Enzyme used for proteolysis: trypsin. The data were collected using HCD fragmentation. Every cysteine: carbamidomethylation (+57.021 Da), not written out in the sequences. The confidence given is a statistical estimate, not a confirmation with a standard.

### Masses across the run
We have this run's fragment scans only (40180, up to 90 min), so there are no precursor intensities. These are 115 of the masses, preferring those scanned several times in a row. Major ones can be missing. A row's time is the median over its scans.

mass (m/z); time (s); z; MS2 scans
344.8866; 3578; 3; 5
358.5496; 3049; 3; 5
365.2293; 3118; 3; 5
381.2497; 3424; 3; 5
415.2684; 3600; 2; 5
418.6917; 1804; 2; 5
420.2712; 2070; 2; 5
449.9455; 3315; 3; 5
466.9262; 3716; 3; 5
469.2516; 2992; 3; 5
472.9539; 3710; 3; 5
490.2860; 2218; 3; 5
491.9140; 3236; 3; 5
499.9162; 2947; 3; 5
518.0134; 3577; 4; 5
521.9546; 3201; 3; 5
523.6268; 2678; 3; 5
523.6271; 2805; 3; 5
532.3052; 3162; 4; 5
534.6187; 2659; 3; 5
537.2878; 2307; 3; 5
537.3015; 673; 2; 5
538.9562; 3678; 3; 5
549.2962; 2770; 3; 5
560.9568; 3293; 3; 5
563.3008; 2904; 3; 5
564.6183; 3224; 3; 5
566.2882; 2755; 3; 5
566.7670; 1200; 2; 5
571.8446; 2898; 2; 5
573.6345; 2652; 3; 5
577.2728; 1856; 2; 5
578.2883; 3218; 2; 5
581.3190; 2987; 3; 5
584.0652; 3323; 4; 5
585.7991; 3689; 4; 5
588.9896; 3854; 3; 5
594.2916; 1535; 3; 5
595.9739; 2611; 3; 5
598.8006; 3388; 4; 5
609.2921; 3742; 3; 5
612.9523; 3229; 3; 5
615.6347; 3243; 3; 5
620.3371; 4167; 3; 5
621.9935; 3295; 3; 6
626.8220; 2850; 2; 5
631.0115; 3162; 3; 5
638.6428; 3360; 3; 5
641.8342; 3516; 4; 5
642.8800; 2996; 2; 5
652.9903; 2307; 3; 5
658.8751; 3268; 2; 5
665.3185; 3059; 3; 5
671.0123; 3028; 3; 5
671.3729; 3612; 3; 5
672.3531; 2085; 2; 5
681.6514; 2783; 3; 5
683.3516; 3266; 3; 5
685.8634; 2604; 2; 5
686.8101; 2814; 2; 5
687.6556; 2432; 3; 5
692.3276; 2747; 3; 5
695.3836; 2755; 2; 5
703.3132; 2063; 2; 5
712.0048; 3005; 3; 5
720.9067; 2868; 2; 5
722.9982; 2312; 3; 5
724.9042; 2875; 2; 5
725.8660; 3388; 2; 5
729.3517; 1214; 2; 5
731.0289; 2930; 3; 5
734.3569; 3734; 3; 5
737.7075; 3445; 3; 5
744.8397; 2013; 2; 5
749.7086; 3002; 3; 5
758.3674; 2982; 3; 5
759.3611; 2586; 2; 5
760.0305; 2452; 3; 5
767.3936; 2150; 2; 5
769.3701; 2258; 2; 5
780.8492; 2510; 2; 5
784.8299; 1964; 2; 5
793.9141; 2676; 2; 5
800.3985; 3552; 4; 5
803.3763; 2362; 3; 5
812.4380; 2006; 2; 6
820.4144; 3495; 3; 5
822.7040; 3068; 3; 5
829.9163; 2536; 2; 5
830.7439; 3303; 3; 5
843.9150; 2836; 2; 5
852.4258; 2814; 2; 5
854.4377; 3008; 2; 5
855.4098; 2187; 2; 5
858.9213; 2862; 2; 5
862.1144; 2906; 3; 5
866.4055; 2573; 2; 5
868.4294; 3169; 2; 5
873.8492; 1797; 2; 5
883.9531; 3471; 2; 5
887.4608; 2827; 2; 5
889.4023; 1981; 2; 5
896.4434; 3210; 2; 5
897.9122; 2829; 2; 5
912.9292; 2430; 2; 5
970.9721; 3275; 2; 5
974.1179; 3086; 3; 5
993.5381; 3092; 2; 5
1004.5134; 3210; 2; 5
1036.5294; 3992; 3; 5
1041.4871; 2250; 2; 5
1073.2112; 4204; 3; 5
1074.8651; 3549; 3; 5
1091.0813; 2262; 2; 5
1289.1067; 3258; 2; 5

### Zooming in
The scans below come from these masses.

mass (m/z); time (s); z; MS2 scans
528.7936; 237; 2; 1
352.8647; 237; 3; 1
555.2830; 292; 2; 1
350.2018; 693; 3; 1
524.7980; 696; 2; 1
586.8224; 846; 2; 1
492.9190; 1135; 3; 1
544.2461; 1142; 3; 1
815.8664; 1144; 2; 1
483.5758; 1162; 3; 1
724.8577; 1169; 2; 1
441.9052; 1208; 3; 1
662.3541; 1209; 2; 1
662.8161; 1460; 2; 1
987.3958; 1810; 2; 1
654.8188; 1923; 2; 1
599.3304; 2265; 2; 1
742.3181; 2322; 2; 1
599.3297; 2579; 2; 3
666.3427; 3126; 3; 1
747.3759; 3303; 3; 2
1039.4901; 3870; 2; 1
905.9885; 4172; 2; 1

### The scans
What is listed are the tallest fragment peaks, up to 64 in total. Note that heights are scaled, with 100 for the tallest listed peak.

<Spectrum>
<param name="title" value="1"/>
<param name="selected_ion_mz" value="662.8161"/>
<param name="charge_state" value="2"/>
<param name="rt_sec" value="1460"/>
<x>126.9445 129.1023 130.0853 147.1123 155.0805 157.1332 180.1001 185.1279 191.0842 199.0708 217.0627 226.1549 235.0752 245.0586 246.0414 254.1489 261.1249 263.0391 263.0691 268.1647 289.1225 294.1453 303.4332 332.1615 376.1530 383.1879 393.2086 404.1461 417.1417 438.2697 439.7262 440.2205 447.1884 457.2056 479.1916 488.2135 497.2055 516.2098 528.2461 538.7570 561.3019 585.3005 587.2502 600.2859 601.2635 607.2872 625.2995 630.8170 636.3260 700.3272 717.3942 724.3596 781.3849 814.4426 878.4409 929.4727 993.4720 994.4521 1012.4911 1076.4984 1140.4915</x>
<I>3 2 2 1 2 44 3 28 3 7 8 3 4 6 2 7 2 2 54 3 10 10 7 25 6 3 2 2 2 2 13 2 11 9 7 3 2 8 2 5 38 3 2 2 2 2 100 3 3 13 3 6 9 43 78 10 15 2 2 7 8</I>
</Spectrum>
Ions assigned: y(1) at 147.1123 | y(2) at 294.1453 | y(3) at 457.2056 | y(4) at 528.2461 | y(5) at 625.2995 | y(6) at 724.3596 | y(7) at 781.3849 | y(8) at 878.4409 | y(8)²⁺ at 439.7262 | y(9) at 993.4720 | y(10) at 1140.4915 | b(2) at 185.1279 | b(3) at 332.1615 | b(4) at 447.1884 | b(6) at 601.2635 | b(7) at 700.3272 | y(1)-H2O at 129.1023 | y(1)-NH3 at 130.0853 | y(3)-CH4SO at 393.2086 | y(5)-CH4SO at 561.3019 | y(7)-CH4SO at 717.3942 | y(8)-CH4SO at 814.4426 | y(9)-CH4SO at 929.4727 | y(10)-CH4SO at 1076.4984 | b(3)-CH4SO at 268.1647 | b(4)-CH4SO at 383.1879 | a(2) at 157.1332 | precursor-CH4SO²⁺ at 630.8170 | internal PG at 155.0805 | internal M[+15.9949]D-CO at 235.0752 | internal PGV at 254.1489 | internal IM[+15.9949] at 261.1249 | internal M[+15.9949]D at 263.0691 | internal IM[+15.9949]D at 376.1530 | internal M[+15.9949]DPG at 417.1417 | internal PAYM[+15.9949] at 479.1916 | internal PGVPAY at 585.3005
Plausible peptides:
  AIM[+15.9949]DPGVPAYM[+15.9949]K: very strong

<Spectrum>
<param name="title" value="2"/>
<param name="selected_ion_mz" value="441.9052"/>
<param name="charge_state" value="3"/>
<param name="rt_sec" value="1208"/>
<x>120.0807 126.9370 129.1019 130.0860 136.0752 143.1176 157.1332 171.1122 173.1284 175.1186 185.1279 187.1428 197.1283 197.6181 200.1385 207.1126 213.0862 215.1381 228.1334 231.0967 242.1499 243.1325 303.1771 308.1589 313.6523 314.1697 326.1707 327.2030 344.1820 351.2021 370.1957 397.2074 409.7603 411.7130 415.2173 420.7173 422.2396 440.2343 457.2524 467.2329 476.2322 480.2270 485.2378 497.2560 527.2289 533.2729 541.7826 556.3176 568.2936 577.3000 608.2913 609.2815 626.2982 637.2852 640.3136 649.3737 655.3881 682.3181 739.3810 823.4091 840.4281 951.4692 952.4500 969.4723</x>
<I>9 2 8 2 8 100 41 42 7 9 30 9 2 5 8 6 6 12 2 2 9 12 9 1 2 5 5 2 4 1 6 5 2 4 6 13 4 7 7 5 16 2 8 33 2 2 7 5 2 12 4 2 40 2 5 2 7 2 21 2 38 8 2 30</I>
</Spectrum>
Ions assigned: y(1) at 175.1186 | y(2) at 303.1771 | y(3) at 440.2343 | y(4) at 497.2560 | y(5) at 626.2982 | y(5)²⁺ at 313.6523 | y(6) at 739.3810 | y(6)²⁺ at 370.1957 | y(7) at 840.4281 | y(7)²⁺ at 420.7173 | y(8) at 969.4723 | y(8)²⁺ at 485.2378 | y(9)²⁺ at 541.7826 | y(10)²⁺ at 577.3000 | b(2) at 171.1122 | b(3) at 242.1499 | y(4)-NH3 at 480.2270 | y(5)-H2O at 608.2913 | y(7)-NH3 at 823.4091 | y(7)-H2O²⁺ at 411.7130 | y(8)-H2O at 951.4692 | y(8)-NH3 at 952.4500 | y(8)-H2O²⁺ at 476.2322 | y(9)-NH3²⁺ at 533.2729 | y(10)-H2O²⁺ at 568.2936 | a(2) at 143.1176 | internal AL-CO at 157.1332 | internal AL at 185.1279 | internal TL-CO at 187.1428 | internal TL-H2O at 197.1283 | internal ET-H2O at 213.0862 | internal TL at 215.1381 | internal ET at 231.0967 | internal LE at 243.1325 | internal ALE at 314.1697 | internal LET-H2O at 326.1707 | internal LET at 344.1820 | internal ALET at 415.2173
Plausible peptides:
  AVALETLEGHQR: very strong

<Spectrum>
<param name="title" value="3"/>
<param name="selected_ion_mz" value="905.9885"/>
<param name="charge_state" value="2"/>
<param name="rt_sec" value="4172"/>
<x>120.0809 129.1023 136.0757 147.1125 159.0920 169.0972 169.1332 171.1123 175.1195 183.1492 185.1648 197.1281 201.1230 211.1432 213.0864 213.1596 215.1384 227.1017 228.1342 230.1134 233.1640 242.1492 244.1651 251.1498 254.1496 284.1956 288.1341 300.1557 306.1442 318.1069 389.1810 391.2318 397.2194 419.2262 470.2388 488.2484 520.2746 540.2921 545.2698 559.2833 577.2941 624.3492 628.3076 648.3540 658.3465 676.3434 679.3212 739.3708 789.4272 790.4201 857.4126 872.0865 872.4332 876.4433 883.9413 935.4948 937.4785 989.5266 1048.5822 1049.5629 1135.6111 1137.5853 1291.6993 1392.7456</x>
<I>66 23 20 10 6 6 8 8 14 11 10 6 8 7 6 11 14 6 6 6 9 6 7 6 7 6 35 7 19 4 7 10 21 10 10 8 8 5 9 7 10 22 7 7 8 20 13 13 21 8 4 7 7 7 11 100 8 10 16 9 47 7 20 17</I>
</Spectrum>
Ions assigned: y(3) at 397.2194 | y(6) at 624.3492 | y(7) at 739.3708 | y(9) at 935.4948 | y(10) at 1048.5822 | y(11) at 1135.6111 | y(13) at 1291.6993 | y(14) at 1392.7456 | b(3) at 306.1442 | b(4) at 419.2262 | b(5) at 520.2746 | b(6) at 577.2941 | y(2)-H2O at 242.1492 | b(3)-H2O at 288.1341 | b(6)-H2O at 559.2833 | b(7)-H2O at 658.3465 | a(4) at 391.2318 | internal PV-CO at 169.1332 | internal GL at 171.1123 | internal LP-CO at 183.1492 | internal PV at 197.1281 | internal SL at 201.1230 | internal LP at 211.1432 | internal IT at 215.1384 | internal GGL at 228.1342 | internal LH at 251.1498 | immonium F at 120.0809
Plausible peptides:
  ASFITGVSLPVDGGLHLQ: very strong

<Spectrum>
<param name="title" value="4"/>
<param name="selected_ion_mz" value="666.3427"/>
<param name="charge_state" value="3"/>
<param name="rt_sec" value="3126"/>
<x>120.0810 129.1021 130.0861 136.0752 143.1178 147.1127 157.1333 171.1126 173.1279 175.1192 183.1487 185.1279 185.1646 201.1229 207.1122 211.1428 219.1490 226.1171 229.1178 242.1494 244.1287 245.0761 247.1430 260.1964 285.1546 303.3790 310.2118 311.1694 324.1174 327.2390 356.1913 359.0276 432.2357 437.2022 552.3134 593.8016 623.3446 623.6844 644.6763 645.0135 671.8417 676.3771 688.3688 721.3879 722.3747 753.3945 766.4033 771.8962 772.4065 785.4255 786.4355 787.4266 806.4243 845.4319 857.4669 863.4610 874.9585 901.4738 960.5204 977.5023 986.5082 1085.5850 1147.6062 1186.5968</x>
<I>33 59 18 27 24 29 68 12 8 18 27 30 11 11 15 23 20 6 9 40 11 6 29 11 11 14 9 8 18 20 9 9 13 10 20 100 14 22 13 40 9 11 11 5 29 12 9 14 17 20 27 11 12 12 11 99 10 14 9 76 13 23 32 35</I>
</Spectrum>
Ions assigned: y(1) at 175.1192 | y(5) at 676.3771 | y(10) at 1186.5968 | y(10)²⁺ at 593.8016 | y(12)²⁺ at 671.8417 | y(13)²⁺ at 722.3747 | y(14)²⁺ at 771.8962 | b(2) at 245.0761 | y(6)-H2O at 772.4065 | b(3)-H2O at 324.1174 | b(4)-H2O at 437.2022 | internal PLV at 310.2118 | internal GVPG at 311.1694 | immonium F at 120.0810
Plausible peptides:
  EDPLVTGVPGNQNPFKER: strong

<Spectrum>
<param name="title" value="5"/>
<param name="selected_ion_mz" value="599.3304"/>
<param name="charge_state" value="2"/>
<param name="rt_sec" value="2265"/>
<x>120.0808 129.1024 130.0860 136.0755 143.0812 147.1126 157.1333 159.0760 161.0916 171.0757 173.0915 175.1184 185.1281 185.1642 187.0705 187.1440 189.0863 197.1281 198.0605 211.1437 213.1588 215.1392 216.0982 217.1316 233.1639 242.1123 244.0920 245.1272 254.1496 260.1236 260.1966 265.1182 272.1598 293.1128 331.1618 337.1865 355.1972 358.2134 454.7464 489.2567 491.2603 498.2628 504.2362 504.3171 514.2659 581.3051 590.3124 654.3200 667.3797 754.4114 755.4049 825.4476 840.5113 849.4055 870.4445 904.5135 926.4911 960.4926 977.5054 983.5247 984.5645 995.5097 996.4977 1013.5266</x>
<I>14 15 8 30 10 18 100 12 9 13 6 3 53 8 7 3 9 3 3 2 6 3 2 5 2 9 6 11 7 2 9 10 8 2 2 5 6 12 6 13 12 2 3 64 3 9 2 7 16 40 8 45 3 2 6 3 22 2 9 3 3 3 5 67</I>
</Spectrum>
Ions assigned: y(1) at 147.1126 | y(2) at 260.1966 | y(4) at 504.3171 | y(5) at 667.3797 | y(6) at 754.4114 | y(7) at 825.4476 | y(8) at 926.4911 | y(9) at 1013.5266 | b(2) at 185.1281 | b(3) at 272.1598 | y(1)-H2O at 129.1024 | y(1)-NH3 at 130.0860 | y(8)-H2O²⁺ at 454.7464 | y(9)-H2O at 995.5097 | y(9)-NH3 at 996.4977 | y(9)-H2O²⁺ at 498.2628 | b(3)-H2O at 254.1496 | b(4)-H2O at 355.1972 | a(2) at 157.1333 | internal AS at 159.0760 | internal ST-CO at 161.0916 | internal ST-H2O at 171.0757 | internal TA at 173.0915 | internal ST at 189.0863 | internal PF-CO at 217.1316 | internal STA-H2O at 242.1123 | internal PF at 245.1272 | internal STA at 260.1236 | internal PFI at 358.2134 | immonium F at 120.0808 | immonium Y at 136.0755
Plausible peptides:
  ALSTASYPFIK: very strong

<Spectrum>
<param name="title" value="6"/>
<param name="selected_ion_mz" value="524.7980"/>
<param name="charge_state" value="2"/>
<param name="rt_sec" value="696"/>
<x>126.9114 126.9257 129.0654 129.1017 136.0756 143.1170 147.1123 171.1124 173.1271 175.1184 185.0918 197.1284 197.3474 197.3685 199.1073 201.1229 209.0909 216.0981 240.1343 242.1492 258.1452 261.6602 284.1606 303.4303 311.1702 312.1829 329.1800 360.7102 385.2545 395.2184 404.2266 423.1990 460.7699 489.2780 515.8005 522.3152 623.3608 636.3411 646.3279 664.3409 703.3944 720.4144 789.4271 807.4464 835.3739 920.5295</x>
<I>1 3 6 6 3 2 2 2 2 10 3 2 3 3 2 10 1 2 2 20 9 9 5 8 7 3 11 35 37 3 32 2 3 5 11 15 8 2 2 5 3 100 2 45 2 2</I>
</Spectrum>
Ions assigned: y(1) at 175.1184 | y(3) at 385.2545 | y(4) at 522.3152 | y(5) at 623.3608 | y(5)²⁺ at 312.1829 | y(6) at 720.4144 | y(6)²⁺ at 360.7102 | y(7) at 807.4464 | y(7)²⁺ at 404.2266 | y(8) at 920.5295 | y(8)²⁺ at 460.7699 | y(9)²⁺ at 489.2780 | b(2) at 129.0654 | b(3) at 242.1492 | b(4) at 329.1800 | b(7) at 664.3409 | y(7)-H2O at 789.4271 | y(7)-H2O²⁺ at 395.2184 | b(4)-H2O at 311.1702 | b(7)-H2O at 646.3279 | a(7) at 636.3411 | internal GL-CO at 143.1170 | internal GL at 171.1124 | internal LS-CO at 173.1271 | internal SP at 185.0918 | internal PT at 199.1073 | internal LS at 201.1229 | internal GLS-H2O at 240.1343 | internal GLS at 258.1452 | internal SPTH at 423.1990
Plausible peptides:
  AGLSPTHPIR: very strong

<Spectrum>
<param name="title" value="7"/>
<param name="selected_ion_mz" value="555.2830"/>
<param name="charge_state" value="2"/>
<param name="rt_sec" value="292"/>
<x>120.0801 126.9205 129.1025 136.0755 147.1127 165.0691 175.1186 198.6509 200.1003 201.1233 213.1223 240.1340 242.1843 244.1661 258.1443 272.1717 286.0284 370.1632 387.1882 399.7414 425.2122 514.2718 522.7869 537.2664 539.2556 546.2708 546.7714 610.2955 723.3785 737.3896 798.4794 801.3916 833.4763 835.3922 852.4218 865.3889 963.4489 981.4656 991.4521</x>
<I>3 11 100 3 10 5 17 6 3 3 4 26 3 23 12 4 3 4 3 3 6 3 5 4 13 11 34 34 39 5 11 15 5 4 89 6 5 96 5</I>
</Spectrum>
Ions assigned: y(1) at 175.1186 | y(3) at 425.2122 | y(4) at 539.2556 | y(5) at 610.2955 | y(6) at 723.3785 | y(7) at 852.4218 | y(8) at 981.4656 | b(2) at 258.1443 | b(3) at 387.1882 | y(7)-NH3 at 835.3922 | y(8)-H2O at 963.4489 | b(2)-H2O at 240.1340 | b(3)-NH3 at 370.1632 | precursor-H2O²⁺ at 546.2708 | precursor-NH3²⁺ at 546.7714 | immonium Y at 136.0755
Plausible peptides:
  KEELANSYR: very strong

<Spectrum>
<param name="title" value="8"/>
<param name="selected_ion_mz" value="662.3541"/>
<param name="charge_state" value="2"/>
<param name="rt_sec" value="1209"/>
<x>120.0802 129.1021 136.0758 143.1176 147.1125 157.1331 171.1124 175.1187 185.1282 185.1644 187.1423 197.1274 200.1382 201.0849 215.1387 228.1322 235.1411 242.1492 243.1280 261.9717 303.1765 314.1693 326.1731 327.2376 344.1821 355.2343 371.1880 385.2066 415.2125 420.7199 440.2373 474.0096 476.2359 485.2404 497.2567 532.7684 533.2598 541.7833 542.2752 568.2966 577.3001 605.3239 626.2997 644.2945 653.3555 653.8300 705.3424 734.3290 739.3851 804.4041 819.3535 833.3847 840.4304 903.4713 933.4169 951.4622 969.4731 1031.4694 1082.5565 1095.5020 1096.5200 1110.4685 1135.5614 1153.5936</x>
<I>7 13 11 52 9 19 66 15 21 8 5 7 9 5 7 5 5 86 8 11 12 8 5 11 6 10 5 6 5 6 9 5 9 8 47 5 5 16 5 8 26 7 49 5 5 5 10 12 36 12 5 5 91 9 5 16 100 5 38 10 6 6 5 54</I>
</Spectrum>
The same neutral mass as scan 2, at another charge and at about the same time. Recurring here: that scan's y(5), y(6), y(7), y(7)²⁺, y(8), y(8)²⁺, y(9)²⁺ and y(10)²⁺.
Ions assigned: y(1) at 175.1187 | y(2) at 303.1765 | y(3) at 440.2373 | y(4) at 497.2567 | y(5) at 626.2997 | y(6) at 739.3851 | y(7) at 840.4304 | y(7)²⁺ at 420.7199 | y(8) at 969.4731 | y(8)²⁺ at 485.2404 | y(9) at 1082.5565 | y(9)²⁺ at 541.7833 | y(10) at 1153.5936 | y(10)²⁺ at 577.3001 | b(2) at 171.1124 | b(3) at 242.1492 | b(4) at 355.2343 | y(8)-H2O at 951.4622 | y(8)-H2O²⁺ at 476.2359 | y(10)-H2O²⁺ at 568.2966 | a(2) at 143.1176 | a(4) at 327.2376 | internal AL-CO at 157.1331 | internal AL at 185.1282 | internal TL-CO at 187.1423 | internal TL-H2O at 197.1274 | internal TL at 215.1387 | internal ALE at 314.1693 | internal LET-H2O at 326.1731 | internal LET at 344.1821
Plausible peptides:
  AVALETLEGHQR: very strong

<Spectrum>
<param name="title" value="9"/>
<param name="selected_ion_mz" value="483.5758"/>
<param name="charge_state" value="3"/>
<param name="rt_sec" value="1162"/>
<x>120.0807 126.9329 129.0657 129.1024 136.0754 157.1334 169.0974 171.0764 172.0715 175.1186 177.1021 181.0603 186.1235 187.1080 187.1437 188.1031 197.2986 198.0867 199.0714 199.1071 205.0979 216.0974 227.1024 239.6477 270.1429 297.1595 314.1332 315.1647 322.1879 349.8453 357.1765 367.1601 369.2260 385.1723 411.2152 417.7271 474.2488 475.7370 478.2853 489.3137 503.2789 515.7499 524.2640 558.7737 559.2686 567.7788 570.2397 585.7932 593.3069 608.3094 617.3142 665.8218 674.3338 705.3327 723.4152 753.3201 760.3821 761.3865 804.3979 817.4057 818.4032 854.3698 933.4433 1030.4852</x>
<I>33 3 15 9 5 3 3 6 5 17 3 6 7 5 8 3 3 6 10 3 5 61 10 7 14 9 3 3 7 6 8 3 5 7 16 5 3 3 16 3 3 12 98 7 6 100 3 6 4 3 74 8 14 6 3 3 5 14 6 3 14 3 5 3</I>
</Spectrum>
Ions assigned: y(1) at 175.1186 | y(2) at 322.1879 | y(3) at 478.2853 | y(3)²⁺ at 239.6477 | y(4) at 593.3069 | y(4)²⁺ at 297.1595 | y(6)²⁺ at 411.2152 | y(7)²⁺ at 475.7370 | y(8)²⁺ at 524.2640 | y(9)²⁺ at 567.7788 | y(10)²⁺ at 617.3142 | y(11)²⁺ at 674.3338 | b(2) at 216.0974 | b(3) at 315.1647 | y(5)-NH3 at 705.3327 | y(6)-NH3 at 804.3979 | y(7)-NH3 at 933.4433 | y(8)-NH3 at 1030.4852 | y(8)-NH3²⁺ at 515.7499 | y(9)-H2O²⁺ at 558.7737 | y(9)-NH3²⁺ at 559.2686 | y(10)-H2O²⁺ at 608.3094 | y(11)-NH3²⁺ at 665.8218 | b(2)-H2O at 198.0867 | b(2)-NH3 at 199.0714 | b(4)-NH3 at 385.1723 | a(2) at 188.1031 | internal VS-H2O at 169.0974 | internal VS at 187.1080 | internal PE-CO at 199.1071 | internal PE at 227.1024 | internal SPE at 314.1332 | internal PEVED at 570.2397 | immonium F at 120.0807
Plausible peptides:
  TNVSPEVEDRFR: very strong

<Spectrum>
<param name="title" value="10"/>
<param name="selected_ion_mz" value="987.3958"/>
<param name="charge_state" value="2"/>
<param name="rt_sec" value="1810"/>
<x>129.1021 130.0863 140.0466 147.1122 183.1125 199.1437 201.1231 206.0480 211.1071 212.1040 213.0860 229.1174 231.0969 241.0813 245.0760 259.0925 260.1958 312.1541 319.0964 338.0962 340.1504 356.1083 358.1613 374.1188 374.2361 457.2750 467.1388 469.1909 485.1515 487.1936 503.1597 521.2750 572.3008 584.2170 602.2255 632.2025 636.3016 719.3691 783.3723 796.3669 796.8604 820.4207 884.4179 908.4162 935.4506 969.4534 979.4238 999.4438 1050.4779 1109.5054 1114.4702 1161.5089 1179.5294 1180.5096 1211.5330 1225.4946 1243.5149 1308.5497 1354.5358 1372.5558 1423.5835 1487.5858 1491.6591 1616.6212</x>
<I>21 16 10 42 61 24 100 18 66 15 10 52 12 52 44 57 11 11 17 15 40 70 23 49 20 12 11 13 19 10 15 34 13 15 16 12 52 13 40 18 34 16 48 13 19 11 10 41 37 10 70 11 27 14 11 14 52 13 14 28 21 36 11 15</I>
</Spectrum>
Ions assigned: y(1) at 147.1122 | y(2) at 260.1958 | y(3) at 374.2361 | y(4) at 521.2750 | y(5) at 636.3016 | y(6) at 783.3723 | y(7) at 884.4179 | y(8) at 999.4438 | y(9) at 1114.4702 | y(10) at 1243.5149 | y(11) at 1372.5558 | y(12) at 1487.5858 | y(13) at 1616.6212 | b(2) at 229.1174 | b(3) at 358.1613 | b(5) at 602.2255 | y(1)-H2O at 129.1021 | y(1)-NH3 at 130.0863 | y(4)-CH4SO at 457.2750 | y(5)-CH4SO at 572.3008 | y(6)-CH4SO at 719.3691 | y(7)-CH4SO at 820.4207 | y(8)-CH4SO at 935.4506 | y(9)-CH4SO at 1050.4779 | y(10)-H2O at 1225.4946 | y(11)-CH4SO at 1308.5497 | y(11)-H2O at 1354.5358 | y(12)-CH4SO at 1423.5835 | b(2)-H2O at 211.1071 | b(3)-H2O at 340.1504 | b(4)-H2O at 469.1909 | b(5)-H2O at 584.2170 | a(2) at 201.1231 | internal EE-CO at 231.0969 | internal EE-H2O at 241.0813 | internal ED at 245.0760 | internal EE at 259.0925 | internal EED-H2O at 356.1083 | internal EED at 374.1188 | internal EEDE at 503.1597
Plausible peptides:
  EVEEDEEDDTFDM[+15.9949]NIK: very strong

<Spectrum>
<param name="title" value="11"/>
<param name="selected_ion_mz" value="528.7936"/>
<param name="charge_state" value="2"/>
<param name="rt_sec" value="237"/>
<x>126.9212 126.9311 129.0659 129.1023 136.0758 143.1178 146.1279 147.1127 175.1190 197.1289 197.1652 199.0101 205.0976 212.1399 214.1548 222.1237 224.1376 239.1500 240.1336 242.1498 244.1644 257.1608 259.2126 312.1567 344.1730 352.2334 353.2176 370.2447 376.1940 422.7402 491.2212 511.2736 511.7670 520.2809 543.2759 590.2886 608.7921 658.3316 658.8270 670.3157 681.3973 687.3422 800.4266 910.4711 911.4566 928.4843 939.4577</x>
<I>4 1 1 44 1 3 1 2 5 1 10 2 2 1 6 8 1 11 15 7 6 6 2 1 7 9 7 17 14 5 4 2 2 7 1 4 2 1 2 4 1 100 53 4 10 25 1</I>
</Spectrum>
Ions assigned: y(1) at 175.1190 | y(3) at 376.1940 | y(4) at 491.2212 | y(5) at 590.2886 | y(6) at 687.3422 | y(6)²⁺ at 344.1730 | y(7) at 800.4266 | y(8) at 928.4843 | b(2) at 257.1608 | b(3) at 370.2447 | b(6) at 681.3973 | y(6)-NH3 at 670.3157 | y(8)-H2O at 910.4711 | y(8)-NH3 at 911.4566 | b(2)-H2O at 239.1500 | b(2)-NH3 at 240.1336 | b(3)-H2O at 352.2334 | b(3)-NH3 at 353.2176 | precursor-NH3²⁺ at 520.2809 | internal PV at 197.1289 | internal QL-CO at 214.1548 | internal QL at 242.1498 | internal PVD at 312.1567
Plausible peptides:
  KQLPVDNSR: very strong

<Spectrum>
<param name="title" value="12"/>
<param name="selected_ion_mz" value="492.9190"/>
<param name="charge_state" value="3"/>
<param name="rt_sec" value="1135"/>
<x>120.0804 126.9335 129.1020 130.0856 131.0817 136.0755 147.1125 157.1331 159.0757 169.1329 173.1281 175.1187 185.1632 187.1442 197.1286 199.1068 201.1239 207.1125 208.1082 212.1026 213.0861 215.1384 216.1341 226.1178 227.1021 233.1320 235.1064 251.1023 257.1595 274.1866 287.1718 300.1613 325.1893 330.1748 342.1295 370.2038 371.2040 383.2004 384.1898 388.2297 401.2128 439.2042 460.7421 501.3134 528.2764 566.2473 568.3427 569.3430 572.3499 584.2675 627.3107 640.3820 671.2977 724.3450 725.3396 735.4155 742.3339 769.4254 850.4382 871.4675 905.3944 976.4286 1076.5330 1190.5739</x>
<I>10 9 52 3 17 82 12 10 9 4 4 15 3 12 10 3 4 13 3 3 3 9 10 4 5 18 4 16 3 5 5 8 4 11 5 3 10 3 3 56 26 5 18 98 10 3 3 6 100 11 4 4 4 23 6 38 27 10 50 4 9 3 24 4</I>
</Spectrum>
Ions assigned: y(1) at 175.1187 | y(2) at 274.1866 | y(3) at 388.2297 | y(4) at 501.3134 | y(5) at 572.3499 | y(6) at 735.4155 | y(7) at 850.4382 | y(9) at 1076.5330 | y(10) at 1190.5739 | b(2) at 159.0757 | b(3) at 287.1718 | b(4) at 401.2128 | b(6) at 627.3107 | b(7) at 742.3339 | b(8) at 905.3944 | b(9) at 976.4286 | y(2)-NH3 at 257.1595 | y(3)-NH3 at 371.2040 | b(4)-H2O at 383.2004 | b(4)-NH3 at 384.1898 | a(2) at 131.0817 | internal PE-CO at 199.1068 | internal YA-CO at 207.1125 | internal NP at 212.1026 | internal SK at 216.1341 | internal PE at 227.1021 | internal YA at 235.1064 | internal SKN at 330.1748 | internal PED at 342.1295 | immonium Y at 136.0755
Plausible peptides:
  ASKNPEDYAINVR: very strong

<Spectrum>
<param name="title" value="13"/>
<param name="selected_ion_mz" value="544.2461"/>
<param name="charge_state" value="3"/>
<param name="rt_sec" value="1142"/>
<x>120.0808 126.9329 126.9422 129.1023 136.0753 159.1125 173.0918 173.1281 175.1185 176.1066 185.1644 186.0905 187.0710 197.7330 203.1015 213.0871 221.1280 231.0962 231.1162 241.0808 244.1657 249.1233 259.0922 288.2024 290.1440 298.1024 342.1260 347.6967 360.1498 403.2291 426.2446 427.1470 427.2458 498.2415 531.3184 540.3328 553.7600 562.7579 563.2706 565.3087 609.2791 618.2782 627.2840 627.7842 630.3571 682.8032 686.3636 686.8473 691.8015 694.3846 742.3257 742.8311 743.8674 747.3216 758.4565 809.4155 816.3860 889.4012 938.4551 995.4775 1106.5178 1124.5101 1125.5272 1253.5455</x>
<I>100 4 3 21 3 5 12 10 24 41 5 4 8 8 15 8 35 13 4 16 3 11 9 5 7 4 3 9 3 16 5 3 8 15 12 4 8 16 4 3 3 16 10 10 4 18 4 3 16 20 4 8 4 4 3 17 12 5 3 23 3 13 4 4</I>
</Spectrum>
Ions assigned: y(1) at 175.1185 | y(2) at 290.1440 | y(3) at 403.2291 | y(4) at 531.3184 | y(5) at 694.3846 | y(5)²⁺ at 347.6967 | y(6) at 809.4155 | y(7) at 938.4551 | y(8) at 995.4775 | y(8)²⁺ at 498.2415 | y(9) at 1124.5101 | y(9)²⁺ at 562.7579 | y(10) at 1253.5455 | y(10)²⁺ at 627.2840 | y(11)²⁺ at 691.8015 | y(12)²⁺ at 742.3257 | b(2) at 249.1233 | y(9)-H2O at 1106.5178 | y(9)-H2O²⁺ at 553.7600 | y(10)-H2O²⁺ at 618.2782 | y(11)-H2O²⁺ at 682.8032 | b(2)-H2O at 231.1162 | b(3)-H2O at 360.1498 | a(2) at 221.1280 | internal EG at 187.0710 | internal TE-CO at 203.1015 | internal TE-H2O at 213.0871 | internal TE at 231.0962 | internal EE-H2O at 241.0808 | internal EE at 259.0922 | immonium F at 120.0808 | immonium Y at 136.0753 | y(10)²⁺+i at 627.7842
Plausible peptides:
  FTEEEGEDYKLDR: very strong

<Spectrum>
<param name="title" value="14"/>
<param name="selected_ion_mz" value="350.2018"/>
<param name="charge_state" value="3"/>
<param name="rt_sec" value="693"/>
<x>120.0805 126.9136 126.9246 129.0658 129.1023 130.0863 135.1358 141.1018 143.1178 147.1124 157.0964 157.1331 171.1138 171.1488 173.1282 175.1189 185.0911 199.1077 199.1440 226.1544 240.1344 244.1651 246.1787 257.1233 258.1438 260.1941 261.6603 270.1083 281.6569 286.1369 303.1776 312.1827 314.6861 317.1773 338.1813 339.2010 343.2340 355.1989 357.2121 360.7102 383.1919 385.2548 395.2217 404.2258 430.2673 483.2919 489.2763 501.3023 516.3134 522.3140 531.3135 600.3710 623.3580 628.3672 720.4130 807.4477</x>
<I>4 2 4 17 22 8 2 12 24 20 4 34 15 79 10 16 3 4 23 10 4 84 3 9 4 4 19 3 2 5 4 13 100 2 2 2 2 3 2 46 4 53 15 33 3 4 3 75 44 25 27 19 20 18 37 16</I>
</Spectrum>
The same neutral mass as scan 6, in a different charge state and at about the same time. Recurring here: scan 6's y(4), y(5), y(5)²⁺, y(6), y(6)²⁺, y(7), y(7)²⁺ and y(9)²⁺.
Ions assigned: y(1) at 175.1189 | y(3) at 385.2548 | y(4) at 522.3140 | y(4)²⁺ at 261.6603 | y(5) at 623.3580 | y(5)²⁺ at 312.1827 | y(6) at 720.4130 | y(6)²⁺ at 360.7102 | y(7) at 807.4477 | y(7)²⁺ at 404.2258 | y(9)²⁺ at 489.2763 | b(2) at 129.0658 | y(5)-H2O²⁺ at 303.1776 | y(7)-H2O²⁺ at 395.2217 | internal GLS-H2O at 240.1344 | internal GLS at 258.1438 | internal SPT at 286.1369 | internal GLSP at 355.1989
Plausible peptides:
  AGLSPTHPIR: very strong

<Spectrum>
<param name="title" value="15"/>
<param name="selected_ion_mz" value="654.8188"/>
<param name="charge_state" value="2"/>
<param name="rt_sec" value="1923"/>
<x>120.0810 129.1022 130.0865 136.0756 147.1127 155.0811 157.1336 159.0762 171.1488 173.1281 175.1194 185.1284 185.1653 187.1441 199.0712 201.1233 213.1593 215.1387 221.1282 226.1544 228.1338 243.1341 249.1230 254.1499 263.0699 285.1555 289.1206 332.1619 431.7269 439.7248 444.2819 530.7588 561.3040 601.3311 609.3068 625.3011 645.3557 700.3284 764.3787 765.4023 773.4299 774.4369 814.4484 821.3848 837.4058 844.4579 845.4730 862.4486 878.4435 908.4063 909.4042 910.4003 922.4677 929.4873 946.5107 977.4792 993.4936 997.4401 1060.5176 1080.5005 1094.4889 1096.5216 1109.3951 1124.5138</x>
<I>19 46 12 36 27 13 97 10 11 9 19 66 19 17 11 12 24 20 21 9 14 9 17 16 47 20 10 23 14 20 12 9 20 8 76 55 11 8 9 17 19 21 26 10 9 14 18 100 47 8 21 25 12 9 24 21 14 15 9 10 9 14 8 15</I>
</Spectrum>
Relative to scan 1, this peptide measures about 15.99 Da lighter. The peaks in common include that scan's b(2), b(3), b(7) and y(1). Moved by the same mass, divided by the ion's charge: that scan's y(5) to 609.3068, y(7) to 765.4023, y(8) to 862.4486, y(8)²⁺ to 431.7269, y(9) to 977.4792.
Ions assigned: y(1) at 147.1127 | y(5) at 609.3068 | y(7) at 765.4023 | y(8) at 862.4486 | y(8)²⁺ at 431.7269 | y(9) at 977.4792 | y(10) at 1124.5138 | b(2) at 185.1284 | b(3) at 332.1619 | b(7) at 700.3284 | y(1)-H2O at 129.1022 | y(1)-NH3 at 130.0865 | y(10)-CH4SO at 1060.5176 | a(2) at 157.1336 | internal PGV at 254.1499 | immonium Y at 136.0756
Plausible peptides:
  AIM[+15.9949]DPGVPAYMK: very strong

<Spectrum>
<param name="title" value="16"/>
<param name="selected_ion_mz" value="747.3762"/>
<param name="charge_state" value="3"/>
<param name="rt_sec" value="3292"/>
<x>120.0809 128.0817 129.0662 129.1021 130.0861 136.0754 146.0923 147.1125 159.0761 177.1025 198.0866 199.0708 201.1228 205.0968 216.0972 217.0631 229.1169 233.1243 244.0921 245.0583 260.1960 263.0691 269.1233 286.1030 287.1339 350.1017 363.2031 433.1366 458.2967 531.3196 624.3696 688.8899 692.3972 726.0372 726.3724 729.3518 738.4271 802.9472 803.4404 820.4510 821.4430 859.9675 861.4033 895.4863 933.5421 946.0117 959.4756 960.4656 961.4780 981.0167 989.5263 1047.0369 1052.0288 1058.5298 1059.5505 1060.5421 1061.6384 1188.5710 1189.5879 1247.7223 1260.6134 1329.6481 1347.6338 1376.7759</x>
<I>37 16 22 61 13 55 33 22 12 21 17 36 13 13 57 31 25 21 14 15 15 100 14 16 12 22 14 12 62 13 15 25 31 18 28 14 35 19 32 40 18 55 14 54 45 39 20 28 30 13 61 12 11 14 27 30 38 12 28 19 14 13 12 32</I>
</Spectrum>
Ions assigned: y(1) at 147.1125 | y(2) at 260.1960 | y(4) at 458.2967 | y(6) at 692.3972 | y(7) at 820.4510 | y(8) at 933.5421 | y(9) at 1061.6384 | y(9)²⁺ at 531.3196 | y(11) at 1247.7223 | y(11)²⁺ at 624.3696 | y(12) at 1376.7759 | y(12)²⁺ at 688.8899 | y(13)²⁺ at 738.4271 | y(14)²⁺ at 802.9472 | y(15)²⁺ at 859.9675 | y(16)²⁺ at 895.4863 | y(17)²⁺ at 946.0117 | y(18)²⁺ at 989.5263 | y(19)²⁺ at 1047.0369 | b(2) at 263.0691 | b(3) at 350.1017 | y(1)-H2O at 129.1021 | y(1)-NH3 at 130.0861 | y(18)-NH3²⁺ at 981.0167 | b(2)-CH4SO at 199.0708 | b(2)-H2O at 245.0583 | b(3)-CH4SO at 286.1030 | b(4)-H2O at 433.1366 | precursor-CH4SO³⁺ at 726.0372 | internal QS-H2O at 198.0866 | internal EV-CO at 201.1228 | internal QS at 216.0972 | internal EV at 229.1169 | internal NE at 244.0921 | internal TAN-H2O at 269.1233 | internal TAN at 287.1339 | immonium F at 120.0809 | precursor-CH4SO³⁺+i at 726.3724
Plausible peptides:
  M[+15.9949]DSTANEVESVKIQSFPTLK: very strong

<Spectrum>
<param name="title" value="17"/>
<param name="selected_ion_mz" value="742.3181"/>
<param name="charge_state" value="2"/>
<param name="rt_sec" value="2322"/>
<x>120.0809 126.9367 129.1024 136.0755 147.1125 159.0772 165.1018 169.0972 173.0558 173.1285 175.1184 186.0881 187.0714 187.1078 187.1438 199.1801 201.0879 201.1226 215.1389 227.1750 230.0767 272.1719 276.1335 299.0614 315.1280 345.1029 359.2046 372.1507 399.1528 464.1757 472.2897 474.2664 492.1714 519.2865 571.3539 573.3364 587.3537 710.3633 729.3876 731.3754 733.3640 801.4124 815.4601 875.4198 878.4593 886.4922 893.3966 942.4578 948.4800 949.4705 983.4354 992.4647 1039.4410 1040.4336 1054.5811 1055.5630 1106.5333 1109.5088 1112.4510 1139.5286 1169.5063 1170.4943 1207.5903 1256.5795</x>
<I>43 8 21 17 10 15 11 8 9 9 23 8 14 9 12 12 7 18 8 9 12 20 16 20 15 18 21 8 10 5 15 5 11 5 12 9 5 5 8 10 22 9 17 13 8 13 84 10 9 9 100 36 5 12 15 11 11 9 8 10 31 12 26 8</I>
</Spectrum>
Ions assigned: y(1) at 175.1184 | y(2) at 272.1719 | y(3) at 359.2046 | y(4) at 472.2897 | y(5) at 573.3364 | y(6) at 733.3640 | y(7) at 893.3966 | y(8) at 992.4647 | y(9) at 1139.5286 | b(2) at 173.0558 | b(3) at 230.0767 | b(4) at 345.1029 | b(5) at 492.1714 | a(5) at 464.1757 | immonium F at 120.0809
Plausible peptides:
  DGGDFVCCTLSPR: very strong

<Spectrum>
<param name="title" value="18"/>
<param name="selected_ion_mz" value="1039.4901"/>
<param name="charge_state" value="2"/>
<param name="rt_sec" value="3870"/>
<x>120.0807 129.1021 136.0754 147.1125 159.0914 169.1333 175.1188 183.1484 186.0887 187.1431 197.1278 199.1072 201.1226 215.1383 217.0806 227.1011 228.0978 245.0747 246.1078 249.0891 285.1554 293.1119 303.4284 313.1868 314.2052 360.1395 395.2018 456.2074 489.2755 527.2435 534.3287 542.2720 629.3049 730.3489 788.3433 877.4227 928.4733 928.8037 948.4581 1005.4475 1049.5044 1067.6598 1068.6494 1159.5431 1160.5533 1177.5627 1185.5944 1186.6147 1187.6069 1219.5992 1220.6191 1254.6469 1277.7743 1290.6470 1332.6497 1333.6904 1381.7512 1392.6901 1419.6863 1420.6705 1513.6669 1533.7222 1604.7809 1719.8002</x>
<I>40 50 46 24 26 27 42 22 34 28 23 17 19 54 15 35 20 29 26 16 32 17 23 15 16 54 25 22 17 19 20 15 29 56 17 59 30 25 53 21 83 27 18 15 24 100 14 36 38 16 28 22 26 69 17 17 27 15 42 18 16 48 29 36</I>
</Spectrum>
Ions assigned: y(1) at 175.1188 | y(3) at 395.2018 | y(4) at 542.2720 | y(5) at 629.3049 | y(6) at 730.3489 | y(7) at 877.4227 | y(8) at 948.4581 | y(9) at 1049.5044 | y(10) at 1177.5627 | y(11) at 1290.6470 | y(12) at 1419.6863 | y(13) at 1533.7222 | y(14) at 1604.7809 | y(15) at 1719.8002 | b(3) at 246.1078 | b(8) at 788.3433 | y(10)-H2O at 1159.5431 | b(3)-H2O at 228.0978 | b(5)-H2O at 456.2074 | b(6)-H2O at 527.2435 | internal AN at 186.0887 | internal TI-CO at 187.1431 | internal TI-H2O at 197.1278 | internal TI at 215.1383 | immonium F at 120.0807 | immonium Y at 136.0754
Plausible peptides:
  SGTIDANELQTAFTSFGYR: strong

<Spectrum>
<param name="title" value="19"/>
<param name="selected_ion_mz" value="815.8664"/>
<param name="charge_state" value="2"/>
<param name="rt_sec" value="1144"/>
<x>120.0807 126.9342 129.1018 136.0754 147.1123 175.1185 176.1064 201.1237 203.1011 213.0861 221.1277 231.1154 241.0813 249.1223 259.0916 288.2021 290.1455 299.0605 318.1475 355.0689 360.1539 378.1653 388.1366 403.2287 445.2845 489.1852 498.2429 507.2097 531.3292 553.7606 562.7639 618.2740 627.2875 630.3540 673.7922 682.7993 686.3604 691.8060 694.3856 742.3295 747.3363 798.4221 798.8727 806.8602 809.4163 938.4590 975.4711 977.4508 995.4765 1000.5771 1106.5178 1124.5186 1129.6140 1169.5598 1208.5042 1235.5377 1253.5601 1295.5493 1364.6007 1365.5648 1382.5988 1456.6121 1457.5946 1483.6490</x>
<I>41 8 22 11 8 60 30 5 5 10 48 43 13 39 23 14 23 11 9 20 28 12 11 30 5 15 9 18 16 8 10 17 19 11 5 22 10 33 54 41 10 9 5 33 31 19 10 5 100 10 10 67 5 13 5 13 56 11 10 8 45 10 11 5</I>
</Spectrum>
Same neutral mass as scan 13, at another charge and at about the same time. The peaks in common include that scan's y(8), y(8)²⁺, y(9), y(9)²⁺, y(10), y(10)²⁺, y(11)²⁺ and y(12)²⁺.
Ions assigned: y(1) at 175.1185 | y(2) at 290.1455 | y(3) at 403.2287 | y(4) at 531.3292 | y(5) at 694.3856 | y(6) at 809.4163 | y(7) at 938.4590 | y(8) at 995.4765 | y(8)²⁺ at 498.2429 | y(9) at 1124.5186 | y(9)²⁺ at 562.7639 | y(10) at 1253.5601 | y(10)²⁺ at 627.2875 | y(11) at 1382.5988 | y(11)²⁺ at 691.8060 | y(12) at 1483.6490 | y(12)²⁺ at 742.3295 | b(2) at 249.1223 | b(3) at 378.1653 | b(4) at 507.2097 | b(12) at 1456.6121 | y(9)-H2O at 1106.5178 | y(9)-H2O²⁺ at 553.7606 | y(10)-H2O at 1235.5377 | y(10)-H2O²⁺ at 618.2740 | y(11)-H2O at 1364.6007 | y(11)-NH3 at 1365.5648 | y(11)-H2O²⁺ at 682.7993 | b(2)-H2O at 231.1154 | b(3)-H2O at 360.1539 | a(2) at 221.1277 | precursor-H2O²⁺ at 806.8602 | internal EE-H2O at 241.0813 | internal EE at 259.0916 | internal EEE at 388.1366 | internal TEEE at 489.1852 | immonium F at 120.0807 | immonium Y at 136.0754
Plausible peptides:
  FTEEEGEDYKLDR: very strong

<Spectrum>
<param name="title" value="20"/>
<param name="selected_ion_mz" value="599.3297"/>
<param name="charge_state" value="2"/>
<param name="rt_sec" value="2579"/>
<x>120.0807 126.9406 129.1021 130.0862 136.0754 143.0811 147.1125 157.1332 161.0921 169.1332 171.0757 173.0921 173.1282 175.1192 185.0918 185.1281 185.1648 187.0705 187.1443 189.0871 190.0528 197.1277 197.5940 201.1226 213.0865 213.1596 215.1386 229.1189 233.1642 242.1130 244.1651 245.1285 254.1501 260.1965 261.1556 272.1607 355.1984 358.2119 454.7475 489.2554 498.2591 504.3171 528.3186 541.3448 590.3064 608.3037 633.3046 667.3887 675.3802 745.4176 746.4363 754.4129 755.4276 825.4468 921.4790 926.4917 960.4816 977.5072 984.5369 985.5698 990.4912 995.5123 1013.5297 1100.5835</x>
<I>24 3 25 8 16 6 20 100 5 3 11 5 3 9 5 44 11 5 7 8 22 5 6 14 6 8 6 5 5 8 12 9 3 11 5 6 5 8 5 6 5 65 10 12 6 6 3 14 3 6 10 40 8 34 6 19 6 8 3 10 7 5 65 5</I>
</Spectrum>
The same precursor as scan 5, but 5 min later. Recurring here: scan 5's b(3), y(1), y(2), y(4), y(6), y(7), y(8) and y(9).
Ions assigned: y(1) at 147.1125 | y(2) at 260.1965 | y(4) at 504.3171 | y(6) at 754.4129 | y(7) at 825.4468 | y(8) at 926.4917 | y(9) at 1013.5297 | b(2) at 185.1281 | b(3) at 272.1607 | y(1)-H2O at 129.1021 | y(1)-NH3 at 130.0862 | y(8)-H2O²⁺ at 454.7475 | y(9)-H2O at 995.5123 | y(9)-H2O²⁺ at 498.2591 | b(3)-H2O at 254.1501 | b(4)-H2O at 355.1984 | a(2) at 157.1332 | a(3) at 244.1651 | internal ST-CO at 161.0921 | internal ST-H2O at 171.0757 | internal TA at 173.0921 | internal LS-CO at 173.1282 | internal ST at 189.0871 | internal LS at 201.1226 | internal PF at 245.1285 | internal PFI at 358.2119 | immonium F at 120.0807 | immonium Y at 136.0754
Plausible peptides:
  ALSTASYPFIK: very strong

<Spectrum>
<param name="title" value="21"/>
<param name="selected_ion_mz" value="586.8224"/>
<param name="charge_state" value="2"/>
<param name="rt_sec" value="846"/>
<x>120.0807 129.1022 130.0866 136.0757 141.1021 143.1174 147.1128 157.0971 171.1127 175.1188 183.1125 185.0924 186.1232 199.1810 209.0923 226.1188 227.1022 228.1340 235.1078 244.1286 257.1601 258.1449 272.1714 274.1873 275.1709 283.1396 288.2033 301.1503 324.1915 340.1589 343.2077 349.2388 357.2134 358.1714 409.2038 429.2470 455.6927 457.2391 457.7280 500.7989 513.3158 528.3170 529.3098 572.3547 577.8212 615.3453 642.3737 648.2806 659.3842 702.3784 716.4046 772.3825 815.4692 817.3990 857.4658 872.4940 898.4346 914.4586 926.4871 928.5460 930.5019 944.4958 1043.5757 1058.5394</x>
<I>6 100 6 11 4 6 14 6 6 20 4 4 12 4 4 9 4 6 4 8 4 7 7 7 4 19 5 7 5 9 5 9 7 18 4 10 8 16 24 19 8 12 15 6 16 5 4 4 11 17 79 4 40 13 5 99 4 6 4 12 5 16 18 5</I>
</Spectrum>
Ions assigned: y(1) at 175.1188 | y(2) at 288.2033 | y(5) at 572.3547 | y(6) at 659.3842 | y(7) at 716.4046 | y(8) at 815.4692 | y(9) at 872.4940 | y(10)²⁺ at 500.7989 | y(11)²⁺ at 529.3098 | b(3) at 301.1503 | b(4) at 358.1714 | b(5) at 457.2391 | b(3)-H2O at 283.1396 | b(4)-H2O at 340.1589 | a(5) at 429.2470 | precursor-H2O²⁺ at 577.8212 | internal GV-CO at 129.1022 | internal GV at 157.0971 | internal GK at 186.1232 | internal VGS-H2O at 226.1188 | internal NI at 228.1340 | internal VGS at 244.1286
Plausible peptides:
  DGKGVGSGNILR: very strong

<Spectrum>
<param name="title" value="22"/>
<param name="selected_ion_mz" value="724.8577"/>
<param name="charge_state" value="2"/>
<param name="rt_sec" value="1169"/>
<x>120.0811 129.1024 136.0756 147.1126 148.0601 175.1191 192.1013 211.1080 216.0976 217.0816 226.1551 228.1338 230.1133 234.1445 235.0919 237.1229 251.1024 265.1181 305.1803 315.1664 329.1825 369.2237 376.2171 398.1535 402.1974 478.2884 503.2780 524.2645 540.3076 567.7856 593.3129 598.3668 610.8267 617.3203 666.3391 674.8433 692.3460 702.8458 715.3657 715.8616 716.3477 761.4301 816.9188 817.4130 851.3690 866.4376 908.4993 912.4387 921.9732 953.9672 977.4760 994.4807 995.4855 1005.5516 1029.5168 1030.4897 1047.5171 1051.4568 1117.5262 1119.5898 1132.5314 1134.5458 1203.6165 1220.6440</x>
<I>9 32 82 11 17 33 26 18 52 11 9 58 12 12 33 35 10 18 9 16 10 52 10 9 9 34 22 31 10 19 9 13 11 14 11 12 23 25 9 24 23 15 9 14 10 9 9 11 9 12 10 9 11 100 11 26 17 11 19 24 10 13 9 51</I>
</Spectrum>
The same neutral mass as scan 9, at another charge and at about the same time. Shared peaks include scan 9's b(2), b(3), y(1), y(3), y(4), y(8)²⁺, y(9)²⁺ and y(10)²⁺.
Ions assigned: y(1) at 175.1191 | y(3) at 478.2884 | y(4) at 593.3129 | y(8) at 1047.5171 | y(8)²⁺ at 524.2645 | y(9) at 1134.5458 | y(9)²⁺ at 567.7856 | y(10)²⁺ at 617.3203 | b(2) at 216.0976 | b(3) at 315.1664 | b(4) at 402.1974 | y(8)-H2O at 1029.5168 | y(8)-NH3 at 1030.4897 | y(9)-NH3 at 1117.5262 | precursor-H2O²⁺ at 715.8616 | precursor-NH3²⁺ at 716.3477 | immonium F at 120.0811
Plausible peptides:
  TNVSPEVEDRFR: very strong

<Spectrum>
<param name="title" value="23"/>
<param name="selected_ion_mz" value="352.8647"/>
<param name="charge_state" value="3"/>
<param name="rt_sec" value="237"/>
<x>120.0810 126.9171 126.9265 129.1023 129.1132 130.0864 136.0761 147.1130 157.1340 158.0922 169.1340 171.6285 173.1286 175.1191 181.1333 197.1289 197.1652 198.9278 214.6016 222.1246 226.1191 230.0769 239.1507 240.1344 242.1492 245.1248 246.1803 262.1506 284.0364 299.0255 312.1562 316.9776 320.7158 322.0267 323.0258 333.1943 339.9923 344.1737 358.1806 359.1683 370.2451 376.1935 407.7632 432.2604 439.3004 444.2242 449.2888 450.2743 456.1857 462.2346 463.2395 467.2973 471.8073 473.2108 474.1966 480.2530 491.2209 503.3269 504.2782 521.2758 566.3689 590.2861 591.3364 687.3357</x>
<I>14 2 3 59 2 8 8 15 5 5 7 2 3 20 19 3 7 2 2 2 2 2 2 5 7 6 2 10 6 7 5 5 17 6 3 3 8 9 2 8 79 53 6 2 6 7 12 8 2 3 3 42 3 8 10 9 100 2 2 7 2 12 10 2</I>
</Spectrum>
The same neutral mass as scan 11, at another charge and at about the same time. Shared peaks include that scan's b(3), y(1), y(3), y(4), y(5), y(6) and y(6)²⁺.
Ions assigned: y(1) at 175.1191 | y(2) at 262.1506 | y(3) at 376.1935 | y(4) at 491.2209 | y(5) at 590.2861 | y(6) at 687.3357 | y(6)²⁺ at 344.1737 | b(3) at 370.2451 | b(4) at 467.2973 | b(5) at 566.3689 | y(1)-NH3 at 158.0922 | y(2)-NH3 at 245.1248 | y(3)-H2O at 358.1806 | y(3)-NH3 at 359.1683 | y(4)-H2O at 473.2108 | y(4)-NH3 at 474.1966 | b(2)-H2O at 239.1507 | b(2)-NH3 at 240.1344 | b(2)-H2O²⁺ at 120.0810 | b(4)-H2O at 449.2888 | b(4)-NH3 at 450.2743 | a(4) at 439.3004 | internal PV-CO at 169.1340 | internal PV at 197.1289 | internal DN at 230.0769 | internal QL at 242.1492 | internal PVD at 312.1562 | immonium R at 129.1132
Plausible peptides:
  KQLPVDNSR: very strong

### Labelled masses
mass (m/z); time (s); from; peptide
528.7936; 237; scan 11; KQLPVDNSR
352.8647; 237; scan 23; KQLPVDNSR
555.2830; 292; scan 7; KEELANSYR
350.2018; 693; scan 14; AGLSPTHPIR
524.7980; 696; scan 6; AGLSPTHPIR
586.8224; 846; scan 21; DGKGVGSGNILR
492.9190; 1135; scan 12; ASKNPEDYAINVR
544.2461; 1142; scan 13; FTEEEGEDYKLDR
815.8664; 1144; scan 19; FTEEEGEDYKLDR
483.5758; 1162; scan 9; TNVSPEVEDRFR
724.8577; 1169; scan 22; TNVSPEVEDRFR
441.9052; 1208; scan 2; AVALETLEGHQR
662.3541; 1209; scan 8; AVALETLEGHQR
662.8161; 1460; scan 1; AIM[+15.9949]DPGVPAYM[+15.9949]K
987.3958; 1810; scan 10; EVEEDEEDDTFDM[+15.9949]NIK
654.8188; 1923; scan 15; AIM[+15.9949]DPGVPAYMK
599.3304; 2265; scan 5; ALSTASYPFIK
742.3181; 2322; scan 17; DGGDFVCCTLSPR
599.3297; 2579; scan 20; ALSTASYPFIK
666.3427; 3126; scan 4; EDPLVTGVPGNQNPFKER
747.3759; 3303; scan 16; M[+15.9949]DSTANEVESVKIQSFPTLK
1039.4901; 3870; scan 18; SGTIDANELQTAFTSFGYR
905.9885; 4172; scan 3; ASFITGVSLPVDGGLHLQ